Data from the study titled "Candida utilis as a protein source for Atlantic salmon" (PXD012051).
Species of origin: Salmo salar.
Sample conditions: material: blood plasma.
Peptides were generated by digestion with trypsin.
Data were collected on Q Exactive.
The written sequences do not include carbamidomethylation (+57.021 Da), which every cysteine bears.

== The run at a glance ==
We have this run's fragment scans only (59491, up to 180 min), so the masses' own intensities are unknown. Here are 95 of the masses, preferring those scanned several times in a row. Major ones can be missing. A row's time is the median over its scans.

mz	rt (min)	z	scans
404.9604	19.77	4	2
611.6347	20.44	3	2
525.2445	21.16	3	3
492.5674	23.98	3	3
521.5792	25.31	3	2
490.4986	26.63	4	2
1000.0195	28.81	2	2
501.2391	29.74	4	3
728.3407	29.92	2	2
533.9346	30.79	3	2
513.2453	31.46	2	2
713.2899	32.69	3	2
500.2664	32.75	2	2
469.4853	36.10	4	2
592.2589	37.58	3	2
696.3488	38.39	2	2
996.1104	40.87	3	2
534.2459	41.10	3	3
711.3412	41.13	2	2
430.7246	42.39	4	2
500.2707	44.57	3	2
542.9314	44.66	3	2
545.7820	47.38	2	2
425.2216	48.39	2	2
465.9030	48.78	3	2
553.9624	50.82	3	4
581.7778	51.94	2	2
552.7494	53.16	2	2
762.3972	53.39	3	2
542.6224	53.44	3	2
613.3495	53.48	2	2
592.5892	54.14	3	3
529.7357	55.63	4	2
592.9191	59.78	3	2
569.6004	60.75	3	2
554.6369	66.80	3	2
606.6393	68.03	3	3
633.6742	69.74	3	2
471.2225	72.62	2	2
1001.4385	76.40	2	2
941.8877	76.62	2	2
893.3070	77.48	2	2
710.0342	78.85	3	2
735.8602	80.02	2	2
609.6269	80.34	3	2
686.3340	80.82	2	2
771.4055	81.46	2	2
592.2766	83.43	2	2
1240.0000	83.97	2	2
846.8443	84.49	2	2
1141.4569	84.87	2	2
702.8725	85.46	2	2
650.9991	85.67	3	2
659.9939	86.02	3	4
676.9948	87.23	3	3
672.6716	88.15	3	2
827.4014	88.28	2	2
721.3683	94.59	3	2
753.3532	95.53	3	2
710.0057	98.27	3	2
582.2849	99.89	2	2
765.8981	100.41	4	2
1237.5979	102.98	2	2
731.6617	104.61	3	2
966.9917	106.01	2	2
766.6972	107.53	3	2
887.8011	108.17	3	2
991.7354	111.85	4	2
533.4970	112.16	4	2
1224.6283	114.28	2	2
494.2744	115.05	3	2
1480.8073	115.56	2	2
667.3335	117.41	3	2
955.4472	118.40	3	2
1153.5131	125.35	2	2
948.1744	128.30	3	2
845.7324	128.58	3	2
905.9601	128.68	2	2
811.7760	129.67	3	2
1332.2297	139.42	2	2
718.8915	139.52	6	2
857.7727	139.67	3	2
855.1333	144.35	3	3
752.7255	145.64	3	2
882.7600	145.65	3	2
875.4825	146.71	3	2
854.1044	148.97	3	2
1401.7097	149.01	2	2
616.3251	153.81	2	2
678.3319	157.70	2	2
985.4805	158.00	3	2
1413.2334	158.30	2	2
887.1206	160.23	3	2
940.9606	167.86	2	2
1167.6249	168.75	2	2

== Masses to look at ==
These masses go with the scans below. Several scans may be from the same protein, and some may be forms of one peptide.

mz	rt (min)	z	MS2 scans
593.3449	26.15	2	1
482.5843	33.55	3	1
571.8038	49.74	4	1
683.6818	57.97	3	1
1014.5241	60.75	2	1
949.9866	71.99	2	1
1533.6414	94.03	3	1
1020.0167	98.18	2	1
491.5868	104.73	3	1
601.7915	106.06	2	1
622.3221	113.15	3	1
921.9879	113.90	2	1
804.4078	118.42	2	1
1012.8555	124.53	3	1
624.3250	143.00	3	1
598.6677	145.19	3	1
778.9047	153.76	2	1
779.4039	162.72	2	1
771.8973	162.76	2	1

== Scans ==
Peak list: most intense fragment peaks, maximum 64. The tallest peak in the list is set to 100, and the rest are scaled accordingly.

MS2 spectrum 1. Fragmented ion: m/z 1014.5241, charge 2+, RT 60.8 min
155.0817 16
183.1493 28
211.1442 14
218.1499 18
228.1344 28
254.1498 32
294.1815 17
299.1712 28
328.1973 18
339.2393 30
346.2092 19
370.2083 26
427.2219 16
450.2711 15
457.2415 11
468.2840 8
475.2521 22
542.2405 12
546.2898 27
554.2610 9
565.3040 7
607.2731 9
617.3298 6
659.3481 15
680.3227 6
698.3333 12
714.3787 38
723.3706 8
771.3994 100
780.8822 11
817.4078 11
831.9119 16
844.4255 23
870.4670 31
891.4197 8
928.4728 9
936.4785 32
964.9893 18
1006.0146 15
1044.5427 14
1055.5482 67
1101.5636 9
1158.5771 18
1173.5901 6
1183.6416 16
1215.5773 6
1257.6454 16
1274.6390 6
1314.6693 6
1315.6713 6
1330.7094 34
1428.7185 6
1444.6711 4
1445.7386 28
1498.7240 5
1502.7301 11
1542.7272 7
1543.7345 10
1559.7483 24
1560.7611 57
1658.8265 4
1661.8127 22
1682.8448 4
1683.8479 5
Fragment annotation: y2 +AK = 218.1499, y3 +Q = 346.2092, y4 +E = 475.2521, y5 +A = 546.2898, y6 +A = 617.3298, y7 +P = 714.3787, y8 +G = 771.3994, y9 +V = 870.4670, y11 +GQ = 1055.5482, y12 +K = 1183.6416, y13 +F = 1330.7094, y14 +D = 1445.7386, y14++ = 723.3706, y15 +N[Deamidated] = 1560.7611, y15++ = 780.8822, y16 +T = 1661.8127, y18++ +PL = 936.4785, y19++ +G = 964.9893, b3 +VGP = 254.1498, b5 +LT = 468.2840, b7 +N[Deamidated]D = 698.3333, b11 = 1158.5771, b12 +V = 1257.6454, b13 +G = 1314.6693, b17 = 1682.8448, y3-H2O = 328.1973, y4-H2O = 457.2415, y14-NH3 = 1428.7185, y15-NH3 = 1543.7345, b5-H2O = 450.2711, b6-H2O = 565.3040, b7-H2O = 680.3227, precursor-NH3++ = 1006.0146, GP internal = 155.0817, PL-CO internal = 183.1493, PL internal = 211.1442, QV internal = 228.1344, PLTN[Deamidated] internal = 427.2219, b13 13C = 1315.6713, b17 13C = 1683.8479
Likeliest peptide: VGPLTN[Deamidated]DFKGQVGPAAEQAK
Probability: 99%
Other possibilities: none
Source protein: Apolipoprotein A-I (APOA1, B5XBH3)

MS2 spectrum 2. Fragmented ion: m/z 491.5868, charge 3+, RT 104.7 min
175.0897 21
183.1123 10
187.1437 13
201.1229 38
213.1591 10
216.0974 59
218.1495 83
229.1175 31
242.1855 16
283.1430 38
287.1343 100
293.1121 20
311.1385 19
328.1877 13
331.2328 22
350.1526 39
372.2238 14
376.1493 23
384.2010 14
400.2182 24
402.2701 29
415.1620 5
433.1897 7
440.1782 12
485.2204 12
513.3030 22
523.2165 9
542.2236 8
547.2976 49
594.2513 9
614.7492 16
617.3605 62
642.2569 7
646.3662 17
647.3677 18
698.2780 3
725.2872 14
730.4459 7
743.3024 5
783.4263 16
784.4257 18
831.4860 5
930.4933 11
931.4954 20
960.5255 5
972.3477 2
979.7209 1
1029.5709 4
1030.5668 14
Fragment annotation: y2 +KA = 218.1495, y3 +I = 331.2328, y4 +A = 402.2701, y6 +SQ = 617.3605, y7 +I = 730.4459, y8 +T = 831.4860, y9 +E = 960.5255, b3 +MAF = 350.1526, b5 +YE = 642.2569, b6 +T = 743.3024, y2-NH3 = 201.1229, y5-NH3 = 513.3030, b6-H2O = 725.2872, a2 = 175.0897, SQA internal = 287.1343, ISQA internal = 400.2182, FYE internal = 440.1782
Likeliest peptide: MAFYETISQAIKA
Probability: 99%
Other possibilities: none
Source protein: Apolipoprotein A-I (APOA1, B5XBH3)

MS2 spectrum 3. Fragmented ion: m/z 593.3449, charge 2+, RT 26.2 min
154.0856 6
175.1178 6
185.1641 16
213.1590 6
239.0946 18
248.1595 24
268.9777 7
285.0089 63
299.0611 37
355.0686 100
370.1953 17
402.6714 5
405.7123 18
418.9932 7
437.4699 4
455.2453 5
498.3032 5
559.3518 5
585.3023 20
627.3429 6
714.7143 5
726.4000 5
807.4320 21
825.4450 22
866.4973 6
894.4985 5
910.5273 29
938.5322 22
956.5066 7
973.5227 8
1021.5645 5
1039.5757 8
Fragment annotation: y2 +TK = 248.1595, y8 = 973.5227, b2 +VI = 213.1590, b4 +ER = 498.3032, b5 +E = 627.3429, b7 +PT = 825.4450, b8 +I = 938.5322, b9 +T = 1039.5757, y8-NH3 = 956.5066, b7-H2O = 807.4320, b9-H2O = 1021.5645, a2 = 185.1641, a8 = 910.5273
Likeliest peptide: VIEREPTITK
Probability: 99%
Other possibilities: none
Source protein: Periostin isoform X1 (LOC106612876, A0A1S3T049)

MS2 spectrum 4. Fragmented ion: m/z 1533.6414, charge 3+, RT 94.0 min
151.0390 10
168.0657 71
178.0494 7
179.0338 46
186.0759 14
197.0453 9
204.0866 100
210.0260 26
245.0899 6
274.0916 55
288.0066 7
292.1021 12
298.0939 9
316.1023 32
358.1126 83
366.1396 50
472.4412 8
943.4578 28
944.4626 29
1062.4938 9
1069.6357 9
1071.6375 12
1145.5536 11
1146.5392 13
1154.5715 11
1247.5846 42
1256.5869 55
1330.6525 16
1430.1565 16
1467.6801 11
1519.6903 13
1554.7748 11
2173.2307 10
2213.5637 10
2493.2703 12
Fragment annotation: -
Likeliest peptide: none found

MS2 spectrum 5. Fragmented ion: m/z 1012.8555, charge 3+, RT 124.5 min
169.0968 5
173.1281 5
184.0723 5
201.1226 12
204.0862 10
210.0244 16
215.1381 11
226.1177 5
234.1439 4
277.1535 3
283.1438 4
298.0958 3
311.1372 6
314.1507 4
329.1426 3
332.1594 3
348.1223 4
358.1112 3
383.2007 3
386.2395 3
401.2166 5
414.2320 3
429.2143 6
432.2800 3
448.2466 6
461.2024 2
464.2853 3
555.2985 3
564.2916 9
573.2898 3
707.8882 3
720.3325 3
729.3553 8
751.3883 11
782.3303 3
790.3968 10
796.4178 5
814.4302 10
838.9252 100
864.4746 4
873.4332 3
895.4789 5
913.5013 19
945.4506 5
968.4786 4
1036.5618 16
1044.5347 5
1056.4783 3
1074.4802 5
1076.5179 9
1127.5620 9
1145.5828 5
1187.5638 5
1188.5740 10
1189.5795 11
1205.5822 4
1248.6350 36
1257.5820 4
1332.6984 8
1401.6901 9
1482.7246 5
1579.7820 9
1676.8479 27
Fragment annotation: y7 = 751.3883, y8 +L = 864.4746, y10 +TA = 1036.5618, y12 +PD = 1248.6350, y14 +SF = 1482.7246, y15 +P = 1579.7820, y15++ = 790.3968, y16 +P = 1676.8479, y16++ = 838.9252, b4 = 414.2320, b8 = 814.4302, b9 +V = 913.5013, b10 +M = 1044.5347, b11 +T = 1145.5828, b11++ = 573.2898, b8-H2O = 796.4178, b9-H2O = 895.4789, b9-H2O++ = 448.2466, b11-H2O = 1127.5620, b11-H2O++ = 564.2916, a4 = 386.2395, TV-CO internal = 173.1281, TV internal = 201.1226, TL internal = 215.1381, TVM-H2O internal = 314.1507, TVM internal = 332.1594, PPSF internal = 429.2143, FPDT internal = 461.2024
Likeliest peptide: N[Deamidated]GLKVEATVMTLTPPSFPDTALSVSTTTR picked at isotope +1
Probability: 90%
Other possibilities: none
Source protein: Complement component C8 gamma chain (CO8G, B9EM38)

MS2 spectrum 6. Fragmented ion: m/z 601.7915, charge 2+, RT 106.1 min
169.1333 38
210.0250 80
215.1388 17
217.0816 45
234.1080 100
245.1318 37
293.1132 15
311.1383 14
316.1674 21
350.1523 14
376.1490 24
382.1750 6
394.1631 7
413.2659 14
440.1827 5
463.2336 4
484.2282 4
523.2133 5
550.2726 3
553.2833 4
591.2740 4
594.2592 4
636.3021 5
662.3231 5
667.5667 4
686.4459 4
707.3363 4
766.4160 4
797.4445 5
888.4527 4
Fragment annotation: y2 +SQ = 234.1080, b2 +LM = 245.1318, b3 +A = 316.1674, b4 +F = 463.2336, y2-NH3 = 217.0816, TI internal = 215.1388, YE internal = 293.1132, FY internal = 311.1383, MAF internal = 350.1523, YET-H2O internal = 376.1490, AFY internal = 382.1750, YET internal = 394.1631, FYE internal = 440.1827
Likeliest peptide: LMAFYETISQ
Probability: 55%
Other possibilities: none
Source protein: Apolipoprotein A-I (APOA1, B5XBH3), if the peptide is right

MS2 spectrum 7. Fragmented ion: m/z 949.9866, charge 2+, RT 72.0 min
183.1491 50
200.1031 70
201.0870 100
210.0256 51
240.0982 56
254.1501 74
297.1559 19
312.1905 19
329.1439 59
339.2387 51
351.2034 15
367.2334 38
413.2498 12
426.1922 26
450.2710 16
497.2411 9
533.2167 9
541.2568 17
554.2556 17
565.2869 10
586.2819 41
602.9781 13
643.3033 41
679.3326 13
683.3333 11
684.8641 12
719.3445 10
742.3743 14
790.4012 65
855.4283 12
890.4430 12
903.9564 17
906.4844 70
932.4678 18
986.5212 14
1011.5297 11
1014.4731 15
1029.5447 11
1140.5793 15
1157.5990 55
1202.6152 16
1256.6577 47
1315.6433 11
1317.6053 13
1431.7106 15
Fragment annotation: y6 = 586.2819, y7 +G = 643.3033, y8 +V = 742.3743, y12 = 1202.6152, b3 +VGP = 254.1501, b4 +L = 367.2334, b10 = 1029.5447, b11 +Q = 1157.5990, b12 +V = 1256.6577, y2-H2O = 200.1031, y2-NH3 = 201.0870, y3-H2O = 329.1439, b5-H2O = 450.2710, b7-H2O = 679.3326, b10-H2O = 1011.5297, b11-NH3 = 1140.5793, a4 = 339.2387, GPAA internal = 297.1559, PLT internal = 312.1905, KGQV internal = 413.2498
Likeliest peptide: VGPLTNDFKGQVGPAAEQA
Probability: 90%
Other possibilities: none
Source protein: Apolipoprotein A-I (APOA1, B5XBH3)

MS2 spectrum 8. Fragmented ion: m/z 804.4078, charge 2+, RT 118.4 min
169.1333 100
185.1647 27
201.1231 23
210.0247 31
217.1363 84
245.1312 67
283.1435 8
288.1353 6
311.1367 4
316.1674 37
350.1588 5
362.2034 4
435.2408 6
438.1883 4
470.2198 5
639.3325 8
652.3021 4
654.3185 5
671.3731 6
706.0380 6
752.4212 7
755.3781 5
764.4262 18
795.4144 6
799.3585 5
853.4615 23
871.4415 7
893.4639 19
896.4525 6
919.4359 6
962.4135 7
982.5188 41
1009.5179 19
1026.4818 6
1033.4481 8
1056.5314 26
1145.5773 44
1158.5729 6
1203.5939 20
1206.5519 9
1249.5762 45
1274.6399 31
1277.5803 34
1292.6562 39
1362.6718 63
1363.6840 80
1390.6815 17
Fragment annotation: -
Likeliest peptide: no peptide assigned

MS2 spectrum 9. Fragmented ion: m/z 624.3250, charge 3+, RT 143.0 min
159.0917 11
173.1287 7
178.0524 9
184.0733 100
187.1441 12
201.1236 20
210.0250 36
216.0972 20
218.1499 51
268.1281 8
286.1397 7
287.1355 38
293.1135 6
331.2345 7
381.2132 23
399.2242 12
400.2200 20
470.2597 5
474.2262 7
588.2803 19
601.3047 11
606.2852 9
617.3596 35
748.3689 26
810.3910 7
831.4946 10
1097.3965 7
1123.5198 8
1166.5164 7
Compared with scan 2, this peptide measures about 398.21 Da heavier. Shared peaks include that scan's y2, y3, y6 and y8. Shifted by that mass: scan 2's b3 to 748.3689 (b6 here).
Fragment annotation: y2 +KA = 218.1499, y3 +I = 331.2345, y6 +SQA = 617.3596, y8 +TI = 831.4946, b2 +[Formyl]-EK = 286.1397, b3 +L = 399.2242, b5 +MA = 601.3047, b6 +F = 748.3689, y2-NH3 = 201.1236, b2-H2O = 268.1281, b3-H2O = 381.2132, b9-H2O = 1123.5198, SQ internal = 216.0972, SQA internal = 287.1355, YE internal = 293.1135, ISQA internal = 400.2200
Likeliest peptide: [Formyl]-EKLMAFYETISQAIKA
Probability: 75%
Other possibilities: EK[Formyl]LMAFYETISQAIKA (confidence 10%)
The doubt is over which residue is modified.
Source protein: Apolipoprotein A-I (APOA1, B5XBH3)

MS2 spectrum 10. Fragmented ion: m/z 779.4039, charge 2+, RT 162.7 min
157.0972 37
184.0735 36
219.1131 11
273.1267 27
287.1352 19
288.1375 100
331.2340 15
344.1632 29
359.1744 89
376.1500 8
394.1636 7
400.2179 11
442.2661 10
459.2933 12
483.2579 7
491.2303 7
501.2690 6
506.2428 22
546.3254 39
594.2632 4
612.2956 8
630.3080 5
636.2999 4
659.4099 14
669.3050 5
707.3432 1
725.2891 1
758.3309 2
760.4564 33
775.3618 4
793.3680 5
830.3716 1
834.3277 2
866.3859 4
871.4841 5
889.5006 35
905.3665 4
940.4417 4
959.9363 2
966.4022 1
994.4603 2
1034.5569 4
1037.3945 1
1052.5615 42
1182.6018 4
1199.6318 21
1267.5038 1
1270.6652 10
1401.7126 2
Fragment annotation: y3 +AIK = 331.2340, y4 +Q = 459.2933, y5 +S = 546.3254, y6 +I = 659.4099, y7 +T = 760.4564, y8 +E = 889.5006, y9 +Y = 1052.5615, y10 +F = 1199.6318, y11 +A = 1270.6652, y12 +M = 1401.7126, b1 +[Carbamyl]-L = 157.0972, b2 +M = 288.1375, b3 +A = 359.1744, b4 +F = 506.2428, b5 +Y = 669.3050, y4-NH3 = 442.2661, y8-H2O = 871.4841, y9-H2O = 1034.5569, y10-NH3 = 1182.6018, AF internal = 219.1131, SQA internal = 287.1352, YET-H2O internal = 376.1500, YET internal = 394.1636, ISQA internal = 400.2179
Likeliest peptide: [Carbamyl]-LMAFYETISQAIK
Probability: 90%
Other possibilities: none
Source protein: Apolipoprotein A-I (APOA1, B5XBH3)

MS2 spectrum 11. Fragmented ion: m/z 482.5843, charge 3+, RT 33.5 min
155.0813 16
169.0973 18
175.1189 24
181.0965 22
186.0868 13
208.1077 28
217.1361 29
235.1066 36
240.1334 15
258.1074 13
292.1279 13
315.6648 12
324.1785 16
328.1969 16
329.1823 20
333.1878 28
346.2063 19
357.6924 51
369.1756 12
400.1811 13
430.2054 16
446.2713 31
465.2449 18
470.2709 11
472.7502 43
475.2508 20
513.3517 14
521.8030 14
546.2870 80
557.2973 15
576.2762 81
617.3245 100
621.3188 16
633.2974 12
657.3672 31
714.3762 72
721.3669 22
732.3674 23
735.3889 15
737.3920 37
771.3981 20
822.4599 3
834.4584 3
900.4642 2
Against scan 1, the neutral mass is about 582.30 Da lighter. The peaks in common include that scan's y3, y4, y5, y6, y7 and y8. Shifted by that mass: that scan's b11 to 576.2762 (b5 here), b13 to 732.3674 (b7 here).
Fragment annotation: y3 +QAK = 346.2063, y4 +E = 475.2508, y5 +A = 546.2870, y6 +A = 617.3245, y7 +P = 714.3762, y7++ = 357.6924, y8 +G = 771.3981, b5 = 576.2762, b7 +VG = 732.3674, b9 +PA = 900.4642, y3-H2O = 328.1969, y3-NH3 = 329.1823, b4-H2O = 430.2054, a2 = 235.1066, GP internal = 155.0813, PA internal = 169.0973, GQ internal = 186.0868, PAA internal = 240.1334, EQ internal = 258.1074, PAAE internal = 369.1756, AAEQ internal = 400.1811
Likeliest peptide: DFKGQVGPAAEQAK
Probability: 99%
Other possibilities: none
Source protein: Apolipoprotein A-I (APOA1, B5XBH3)

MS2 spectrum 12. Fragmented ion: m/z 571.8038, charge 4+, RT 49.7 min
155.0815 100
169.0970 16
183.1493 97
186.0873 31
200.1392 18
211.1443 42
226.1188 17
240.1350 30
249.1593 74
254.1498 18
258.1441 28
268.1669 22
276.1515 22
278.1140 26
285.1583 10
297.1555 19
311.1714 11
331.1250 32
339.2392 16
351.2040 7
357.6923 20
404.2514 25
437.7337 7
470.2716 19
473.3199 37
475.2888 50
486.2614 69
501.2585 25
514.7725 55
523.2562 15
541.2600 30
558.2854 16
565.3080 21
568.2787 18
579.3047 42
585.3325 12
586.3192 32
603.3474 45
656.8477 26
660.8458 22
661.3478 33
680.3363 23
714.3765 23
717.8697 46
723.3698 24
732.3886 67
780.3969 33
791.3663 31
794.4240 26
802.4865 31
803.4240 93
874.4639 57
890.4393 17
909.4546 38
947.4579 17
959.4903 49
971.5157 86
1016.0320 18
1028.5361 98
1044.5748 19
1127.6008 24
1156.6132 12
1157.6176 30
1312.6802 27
Against scan 7, this peptide measures about 385.23 Da heavier. Shared peaks include scan 7's b3. Moved by the same mass: scan 7's y6 to 971.5157 (y9 here), y7 to 1028.5361 (y10 here), y8 to 1127.6008 (y11 here).
Fragment annotation: y2 +EK = 276.1515, y3 +K = 404.2514, y4 +A = 475.2888, y5 +Q = 603.3474, y6 +E = 732.3886, y7 +A = 803.4240, y8 +A = 874.4639, y8++ = 437.7337, y9 +P = 971.5157, y9++ = 486.2614, y10 +G = 1028.5361, y10++ = 514.7725, y11 +V = 1127.6008, y13 +GQ = 1312.6802, y13++ = 656.8477, y15++ +FK = 794.4240, y18++ +TND = 959.4903, y19++ +L = 1016.0320, b3 +VGP = 254.1498, b11++ = 579.3047, y2-H2O = 258.1441, y5-H2O = 585.3325, y5-NH3 = 586.3192, y6-H2O = 714.3765, y6-H2O++ = 357.6923, b6-NH3 = 565.3080, b7-NH3 = 680.3363, GP internal = 155.0815, PA internal = 169.0970, PL-CO internal = 183.1493, GQ internal = 186.0873, AK internal = 200.1392, PL internal = 211.1443, GPA internal = 226.1188, PAA internal = 240.1350, GPL internal = 268.1669, GQV internal = 285.1583, GPAA internal = 297.1555, TND internal = 331.1250, PLTND internal = 541.2600
Likeliest peptide: VGPLTNDFKGQVGPAAEQAKEK
Probability: 99%
Other possibilities: none
Source protein: Apolipoprotein A-I (APOA1, B5XBH3)

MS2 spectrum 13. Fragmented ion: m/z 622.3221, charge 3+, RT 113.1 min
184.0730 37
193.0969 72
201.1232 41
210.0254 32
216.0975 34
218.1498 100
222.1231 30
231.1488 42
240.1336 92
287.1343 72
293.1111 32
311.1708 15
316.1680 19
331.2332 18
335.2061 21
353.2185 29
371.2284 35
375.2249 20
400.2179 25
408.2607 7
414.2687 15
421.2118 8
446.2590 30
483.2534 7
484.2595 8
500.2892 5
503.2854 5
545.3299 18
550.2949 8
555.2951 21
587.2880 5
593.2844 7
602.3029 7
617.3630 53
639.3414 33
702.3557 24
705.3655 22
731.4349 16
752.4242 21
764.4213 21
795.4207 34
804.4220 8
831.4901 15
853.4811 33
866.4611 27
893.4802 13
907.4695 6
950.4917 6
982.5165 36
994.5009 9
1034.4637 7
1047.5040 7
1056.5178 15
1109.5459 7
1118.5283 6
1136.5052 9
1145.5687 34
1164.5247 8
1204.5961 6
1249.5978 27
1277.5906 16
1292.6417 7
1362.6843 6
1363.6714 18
Against scan 2, the neutral mass is about 392.21 Da heavier. The peaks in common include scan 2's y2, y3, y6 and y8. Shifted by that mass: scan 2's b5 to 1034.4637 (b8 here).
Fragment annotation: y2 +KA = 218.1498, y3 +I = 331.2332, y6 +SQA = 617.3630, y8 +TI = 831.4901, y9 +E[Cation:Na] = 982.5165, y10 +Y = 1145.5687, y11 +F = 1292.6417, y12 +A = 1363.6714, y14++ +LM = 804.4220, b3 +EKL = 371.2284, b8 = 1034.4637, y2-NH3 = 201.1232, y9-NH3++ = 483.2534, b2-H2O = 240.1336, b3-H2O = 353.2185, b4-H2O = 484.2595, b5-H2O = 555.2951, b6-H2O = 702.3557, SQA internal = 287.1343, LMA internal = 316.1680, ISQA internal = 400.2179
Likeliest peptide: EKLMAFYETISQAIKA + a sodium ion in place of a proton (+21.982 Da) (site open)
Probability: 90%
Other possibilities: none
Source protein: Apolipoprotein A-I (APOA1, B5XBH3)

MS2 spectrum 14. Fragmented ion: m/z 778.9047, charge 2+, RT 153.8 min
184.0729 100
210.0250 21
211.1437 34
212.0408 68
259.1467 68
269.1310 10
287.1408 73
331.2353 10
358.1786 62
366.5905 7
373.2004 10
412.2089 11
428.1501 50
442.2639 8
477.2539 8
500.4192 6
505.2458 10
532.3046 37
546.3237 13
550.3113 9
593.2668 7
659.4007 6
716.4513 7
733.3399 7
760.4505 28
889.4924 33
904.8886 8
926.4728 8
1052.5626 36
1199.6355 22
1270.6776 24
Compared with scan 10, this peptide measures about 1.00 Da lighter. The peaks in common include that scan's y3, y5, y6, y7, y8, y9, y10 and y11. Moved by the same mass: that scan's b2 to 287.1408, b3 to 358.1786, b4 to 505.2458.
Fragment annotation: y3 +AIK = 331.2353, y5 +SQ = 546.3237, y6 +I = 659.4007, y7 +T = 760.4505, y8 +E = 889.4924, y9 +Y = 1052.5626, y10 +F = 1199.6355, y11 +A = 1270.6776, b2 +[Delta:H(2)C(2)]-LM[Oxidation] = 287.1408, b3 +A = 358.1786, b4 +F = 505.2458, y4-NH3 = 442.2639, b2-H2O = 269.1310, a2 = 259.1467, a4 = 477.2539
Likeliest peptide: [Delta:H(2)C(2)]-LM[Oxidation]AFYETISQAIK
Probability: 90%
Other possibilities: none
Source protein: Apolipoprotein A-I (APOA1, B5XBH3)

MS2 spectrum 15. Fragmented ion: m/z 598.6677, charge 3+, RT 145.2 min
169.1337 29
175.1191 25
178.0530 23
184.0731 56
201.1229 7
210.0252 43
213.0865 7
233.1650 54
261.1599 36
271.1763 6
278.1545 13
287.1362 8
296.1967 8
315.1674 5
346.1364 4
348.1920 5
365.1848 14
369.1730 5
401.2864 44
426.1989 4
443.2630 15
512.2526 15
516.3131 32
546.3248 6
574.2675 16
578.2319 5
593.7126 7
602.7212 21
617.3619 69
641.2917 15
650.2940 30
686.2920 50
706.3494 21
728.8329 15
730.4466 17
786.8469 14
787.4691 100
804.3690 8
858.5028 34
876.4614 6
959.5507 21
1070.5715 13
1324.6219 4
Fragment annotation: y1 +R = 175.1191, y3 +LL = 401.2864, y4 +D = 516.3131, y5 +T = 617.3619, y6 +L = 730.4466, y7 +G = 787.4691, y8 +A = 858.5028, y9 +T = 959.5507, b2 +IF = 261.1599, y2-NH3 = 271.1763, y10-H2O = 1070.5715, b4-H2O = 443.2630, a2 = 233.1650, LS internal = 201.1229, FLS internal = 348.1920
Likeliest peptide: IFLSLMETAGLTDLLR picked at isotope +1
Probability: 99%
Other possibilities: none
Source protein: a variant or close relative of Periostin isoform X1 (LOC106612876, A0A1S3T049)

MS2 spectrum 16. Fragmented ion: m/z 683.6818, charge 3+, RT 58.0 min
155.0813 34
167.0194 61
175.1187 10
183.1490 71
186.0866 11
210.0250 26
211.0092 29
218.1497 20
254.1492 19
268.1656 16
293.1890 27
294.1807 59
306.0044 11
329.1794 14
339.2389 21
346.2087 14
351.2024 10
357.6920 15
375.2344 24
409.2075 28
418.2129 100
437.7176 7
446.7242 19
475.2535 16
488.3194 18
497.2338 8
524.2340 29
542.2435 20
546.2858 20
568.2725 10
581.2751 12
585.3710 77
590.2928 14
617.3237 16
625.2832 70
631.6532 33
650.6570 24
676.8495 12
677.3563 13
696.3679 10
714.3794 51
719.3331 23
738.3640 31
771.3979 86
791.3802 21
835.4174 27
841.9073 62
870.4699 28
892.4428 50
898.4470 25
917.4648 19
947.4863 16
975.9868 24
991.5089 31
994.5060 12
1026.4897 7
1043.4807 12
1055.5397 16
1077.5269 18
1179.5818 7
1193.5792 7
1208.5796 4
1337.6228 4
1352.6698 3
Against scan 1, the neutral mass is about 20.99 Da heavier. Shared peaks include scan 1's y3, y4, y5, y6, y7, y8, y9 and y11. Moved by the same mass, divided by the ion's charge: that scan's b7 to 719.3331, b11 to 1179.5818, y15++ to 791.3802.
Fragment annotation: y2 +AK = 218.1497, y3 +Q = 346.2087, y4 +E = 475.2535, y5 +A = 546.2858, y6 +A = 617.3237, y7 +P = 714.3794, y7++ = 357.6920, y8 +G = 771.3979, y9 +V = 870.4699, y11 +GQ = 1055.5397, y15++ = 791.3802, y16++ +T = 841.9073, y17++ +L = 898.4470, y18+++ +P = 631.6532, y19+++ +G = 650.6570, b3 +VGP = 254.1492, b7 = 719.3331, b9 +FK = 994.5060, b11 +GQ = 1179.5818, b11++ = 590.2928, y3-NH3 = 329.1794, y7-H2O = 696.3679, GPL internal = 268.1656, PAAEQ internal = 497.2338, PAAEQA internal = 568.2725
Likeliest peptide: VGPLTNDFKGQVGPAAEQAK with a sodium ion in place of a proton (+21.982 Da); the site is not settled
Probability: 90%
Other possibilities: none
Source protein: Apolipoprotein A-I (APOA1, B5XBH3)

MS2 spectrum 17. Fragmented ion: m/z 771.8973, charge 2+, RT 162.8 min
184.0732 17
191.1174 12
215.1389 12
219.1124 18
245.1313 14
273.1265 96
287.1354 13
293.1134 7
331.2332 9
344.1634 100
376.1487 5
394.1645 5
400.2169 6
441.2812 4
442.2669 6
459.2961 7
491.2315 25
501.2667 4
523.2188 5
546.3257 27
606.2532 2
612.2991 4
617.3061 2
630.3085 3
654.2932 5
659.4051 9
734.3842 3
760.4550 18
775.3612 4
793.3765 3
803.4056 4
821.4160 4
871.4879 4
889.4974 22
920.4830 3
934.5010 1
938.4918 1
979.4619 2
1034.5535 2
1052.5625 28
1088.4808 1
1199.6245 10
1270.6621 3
Against scan 10, this peptide measures about 15.01 Da lighter. Shared peaks include scan 10's y4, y5, y6, y7, y8, y9, y10 and y11. Moved by the same mass: that scan's b2 to 273.1265, b3 to 344.1634, b4 to 491.2315, b5 to 654.2932.
Fragment annotation: y3 +AIK = 331.2332, y4 +Q = 459.2961, y5 +S = 546.3257, y6 +I = 659.4051, y7 +T = 760.4550, y8 +E = 889.4974, y9 +Y = 1052.5625, y10 +F = 1199.6245, y11 +A = 1270.6621, b2 +[Formyl]-LM = 273.1265, b3 +A = 344.1634, b4 +F = 491.2315, b5 +Y = 654.2932, y4-H2O = 441.2812, y4-NH3 = 442.2669, y8-H2O = 871.4879, y9-H2O = 1034.5535, b8-H2O = 979.4619, a2 = 245.1313, AF-CO internal = 191.1174, TI internal = 215.1389, AF internal = 219.1124, SQA internal = 287.1354, YE internal = 293.1134, ISQA internal = 400.2169
Likeliest peptide: [Formyl]-LMAFYETISQAIK
Probability: 90%
Other possibilities: none
Source protein: Apolipoprotein A-I (APOA1, B5XBH3)

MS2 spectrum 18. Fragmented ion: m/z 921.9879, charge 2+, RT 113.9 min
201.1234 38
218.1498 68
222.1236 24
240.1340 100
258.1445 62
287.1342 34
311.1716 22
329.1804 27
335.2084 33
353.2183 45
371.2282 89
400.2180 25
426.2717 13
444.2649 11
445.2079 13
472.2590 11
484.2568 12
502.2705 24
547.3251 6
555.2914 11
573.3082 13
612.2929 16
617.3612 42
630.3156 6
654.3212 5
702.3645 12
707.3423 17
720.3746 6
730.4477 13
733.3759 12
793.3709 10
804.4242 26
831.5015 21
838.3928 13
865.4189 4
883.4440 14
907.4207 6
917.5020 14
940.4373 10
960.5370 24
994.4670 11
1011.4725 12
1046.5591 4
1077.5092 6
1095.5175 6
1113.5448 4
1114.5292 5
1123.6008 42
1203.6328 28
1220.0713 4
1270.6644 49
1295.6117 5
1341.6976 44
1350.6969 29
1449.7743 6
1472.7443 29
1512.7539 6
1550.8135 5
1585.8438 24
Relative to scan 13, this peptide measures about 21.98 Da lighter. Recurring here: that scan's b3, y2, y6 and y8. Shifted by that mass: that scan's y9 to 960.5370, y10 to 1123.6008, y11 to 1270.6644, y12 to 1341.6976.
Fragment annotation: y2 +KA = 218.1498, y6 = 617.3612, y7 +I = 730.4477, y8 +T = 831.5015, y9 +E = 960.5370, y10 +Y = 1123.6008, y11 +F = 1270.6644, y12 +A = 1341.6976, y13 +M = 1472.7443, y14 +L = 1585.8438, b2 +EK = 258.1445, b3 +L = 371.2282, b4 +M = 502.2705, b5 +A = 573.3082, b6 +F = 720.3746, b7 +Y = 883.4440, b9 +ET = 1113.5448, b13 = 1512.7539, y2-NH3 = 201.1234, y9-NH3++ = 472.2590, b2-H2O = 240.1340, b3-H2O = 353.2183, b4-H2O = 484.2568, b5-H2O = 555.2914, b6-H2O = 702.3645, b7-H2O = 865.4189, b8-H2O = 994.4670, b9-H2O = 1095.5175, SQA internal = 287.1342, ISQ-H2O internal = 311.1716, ISQ internal = 329.1804, ISQA internal = 400.2180, KLMA internal = 444.2649
Likeliest peptide: EKLMAFYETISQAIKA
Probability: 99%
Other possibilities: none
Source protein: Apolipoprotein A-I (APOA1, B5XBH3)

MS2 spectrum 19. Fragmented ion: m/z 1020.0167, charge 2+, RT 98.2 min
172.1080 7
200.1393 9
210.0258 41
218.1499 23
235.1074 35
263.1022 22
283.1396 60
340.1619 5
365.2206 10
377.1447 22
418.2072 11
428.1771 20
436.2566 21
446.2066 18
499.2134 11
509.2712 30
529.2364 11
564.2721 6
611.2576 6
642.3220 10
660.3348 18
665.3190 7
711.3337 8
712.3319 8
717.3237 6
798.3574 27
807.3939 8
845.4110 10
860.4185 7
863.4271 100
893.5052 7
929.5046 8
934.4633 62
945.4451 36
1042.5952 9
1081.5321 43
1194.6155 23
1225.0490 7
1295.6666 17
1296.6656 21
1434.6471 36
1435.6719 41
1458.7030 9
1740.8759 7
Fragment annotation: y2 +AK = 218.1499, y3 +F = 365.2206, y4 +A = 436.2566, y6 +ND = 665.3190, y8 +PT = 863.4271, y9 +A = 934.4633, y10 +F = 1081.5321, y11 +L = 1194.6155, y12 +T = 1295.6666, y16 = 1740.8759, b8 = 845.4110, y2-H2O = 200.1393, b6-NH3 = 564.2721, GQP internal = 283.1396, GQPG internal = 340.1619, PTND internal = 428.1771, PGQY internal = 446.2066, PTNDA internal = 499.2134, PGQYTL internal = 660.3348, y12 13C = 1296.6656
Likeliest peptide: LGQPGQYTLFAPTNDAFAK
Probability: 99%
Other possibilities: none
Source protein: Periostin isoform X1 (LOC106612876, A0A1S3T049)

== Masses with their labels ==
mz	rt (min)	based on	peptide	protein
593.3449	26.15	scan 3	VIEREPTITK	Periostin isoform X1 (A0A1S3T049)
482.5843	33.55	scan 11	DFKGQVGPAAEQAK	APOA1
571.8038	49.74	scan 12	VGPLTNDFKGQVGPAAEQAKEK	APOA1
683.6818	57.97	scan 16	VGPLTNDFKGQVGPAAEQAK + a sodium ion in place of a proton (+21.982 Da) (site open)	APOA1
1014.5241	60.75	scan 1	VGPLTN[Deamidated]DFKGQVGPAAEQAK	APOA1
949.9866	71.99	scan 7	VGPLTNDFKGQVGPAAEQA	APOA1
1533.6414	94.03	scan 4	no label	-
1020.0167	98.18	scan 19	LGQPGQYTLFAPTNDAFAK	Periostin isoform X1 (A0A1S3T049)
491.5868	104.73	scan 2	MAFYETISQAIKA	APOA1
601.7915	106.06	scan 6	LMAFYETISQ (uncertain)	APOA1, if the peptide is right
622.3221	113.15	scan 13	EKLMAFYETISQAIKA with a sodium ion in place of a proton (+21.982 Da); the site is not settled	APOA1
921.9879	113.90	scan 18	EKLMAFYETISQAIKA	APOA1
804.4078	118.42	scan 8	no label	-
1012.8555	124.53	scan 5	N[Deamidated]GLKVEATVMTLTPPSFPDTALSVSTTTR picked at isotope +1	CO8G
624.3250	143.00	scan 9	[Formyl]-EKLMAFYETISQAIKA (site uncertain)	APOA1
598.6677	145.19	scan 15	IFLSLMETAGLTDLLR picked at isotope +1	a variant or close relative of Periostin isoform X1 (A0A1S3T049)
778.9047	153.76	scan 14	[Delta:H(2)C(2)]-LM[Oxidation]AFYETISQAIK	APOA1
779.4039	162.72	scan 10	[Carbamyl]-LMAFYETISQAIK	APOA1
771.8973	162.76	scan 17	[Formyl]-LMAFYETISQAIK	APOA1

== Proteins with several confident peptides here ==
- Scans 1, 2, 7, 9, 10, 11, 12, 13, 14, 16, 17 and 18: 7 peptides of Apolipoprotein A-I (APOA1, B5XBH3). These scans cover residues 227-262 of its 262 residues. Scan 6 may belong here too.
- Scans 3, 15 and 19: 3 peptides of Periostin isoform X1 (LOC106612876, A0A1S3T049) or of its close relatives.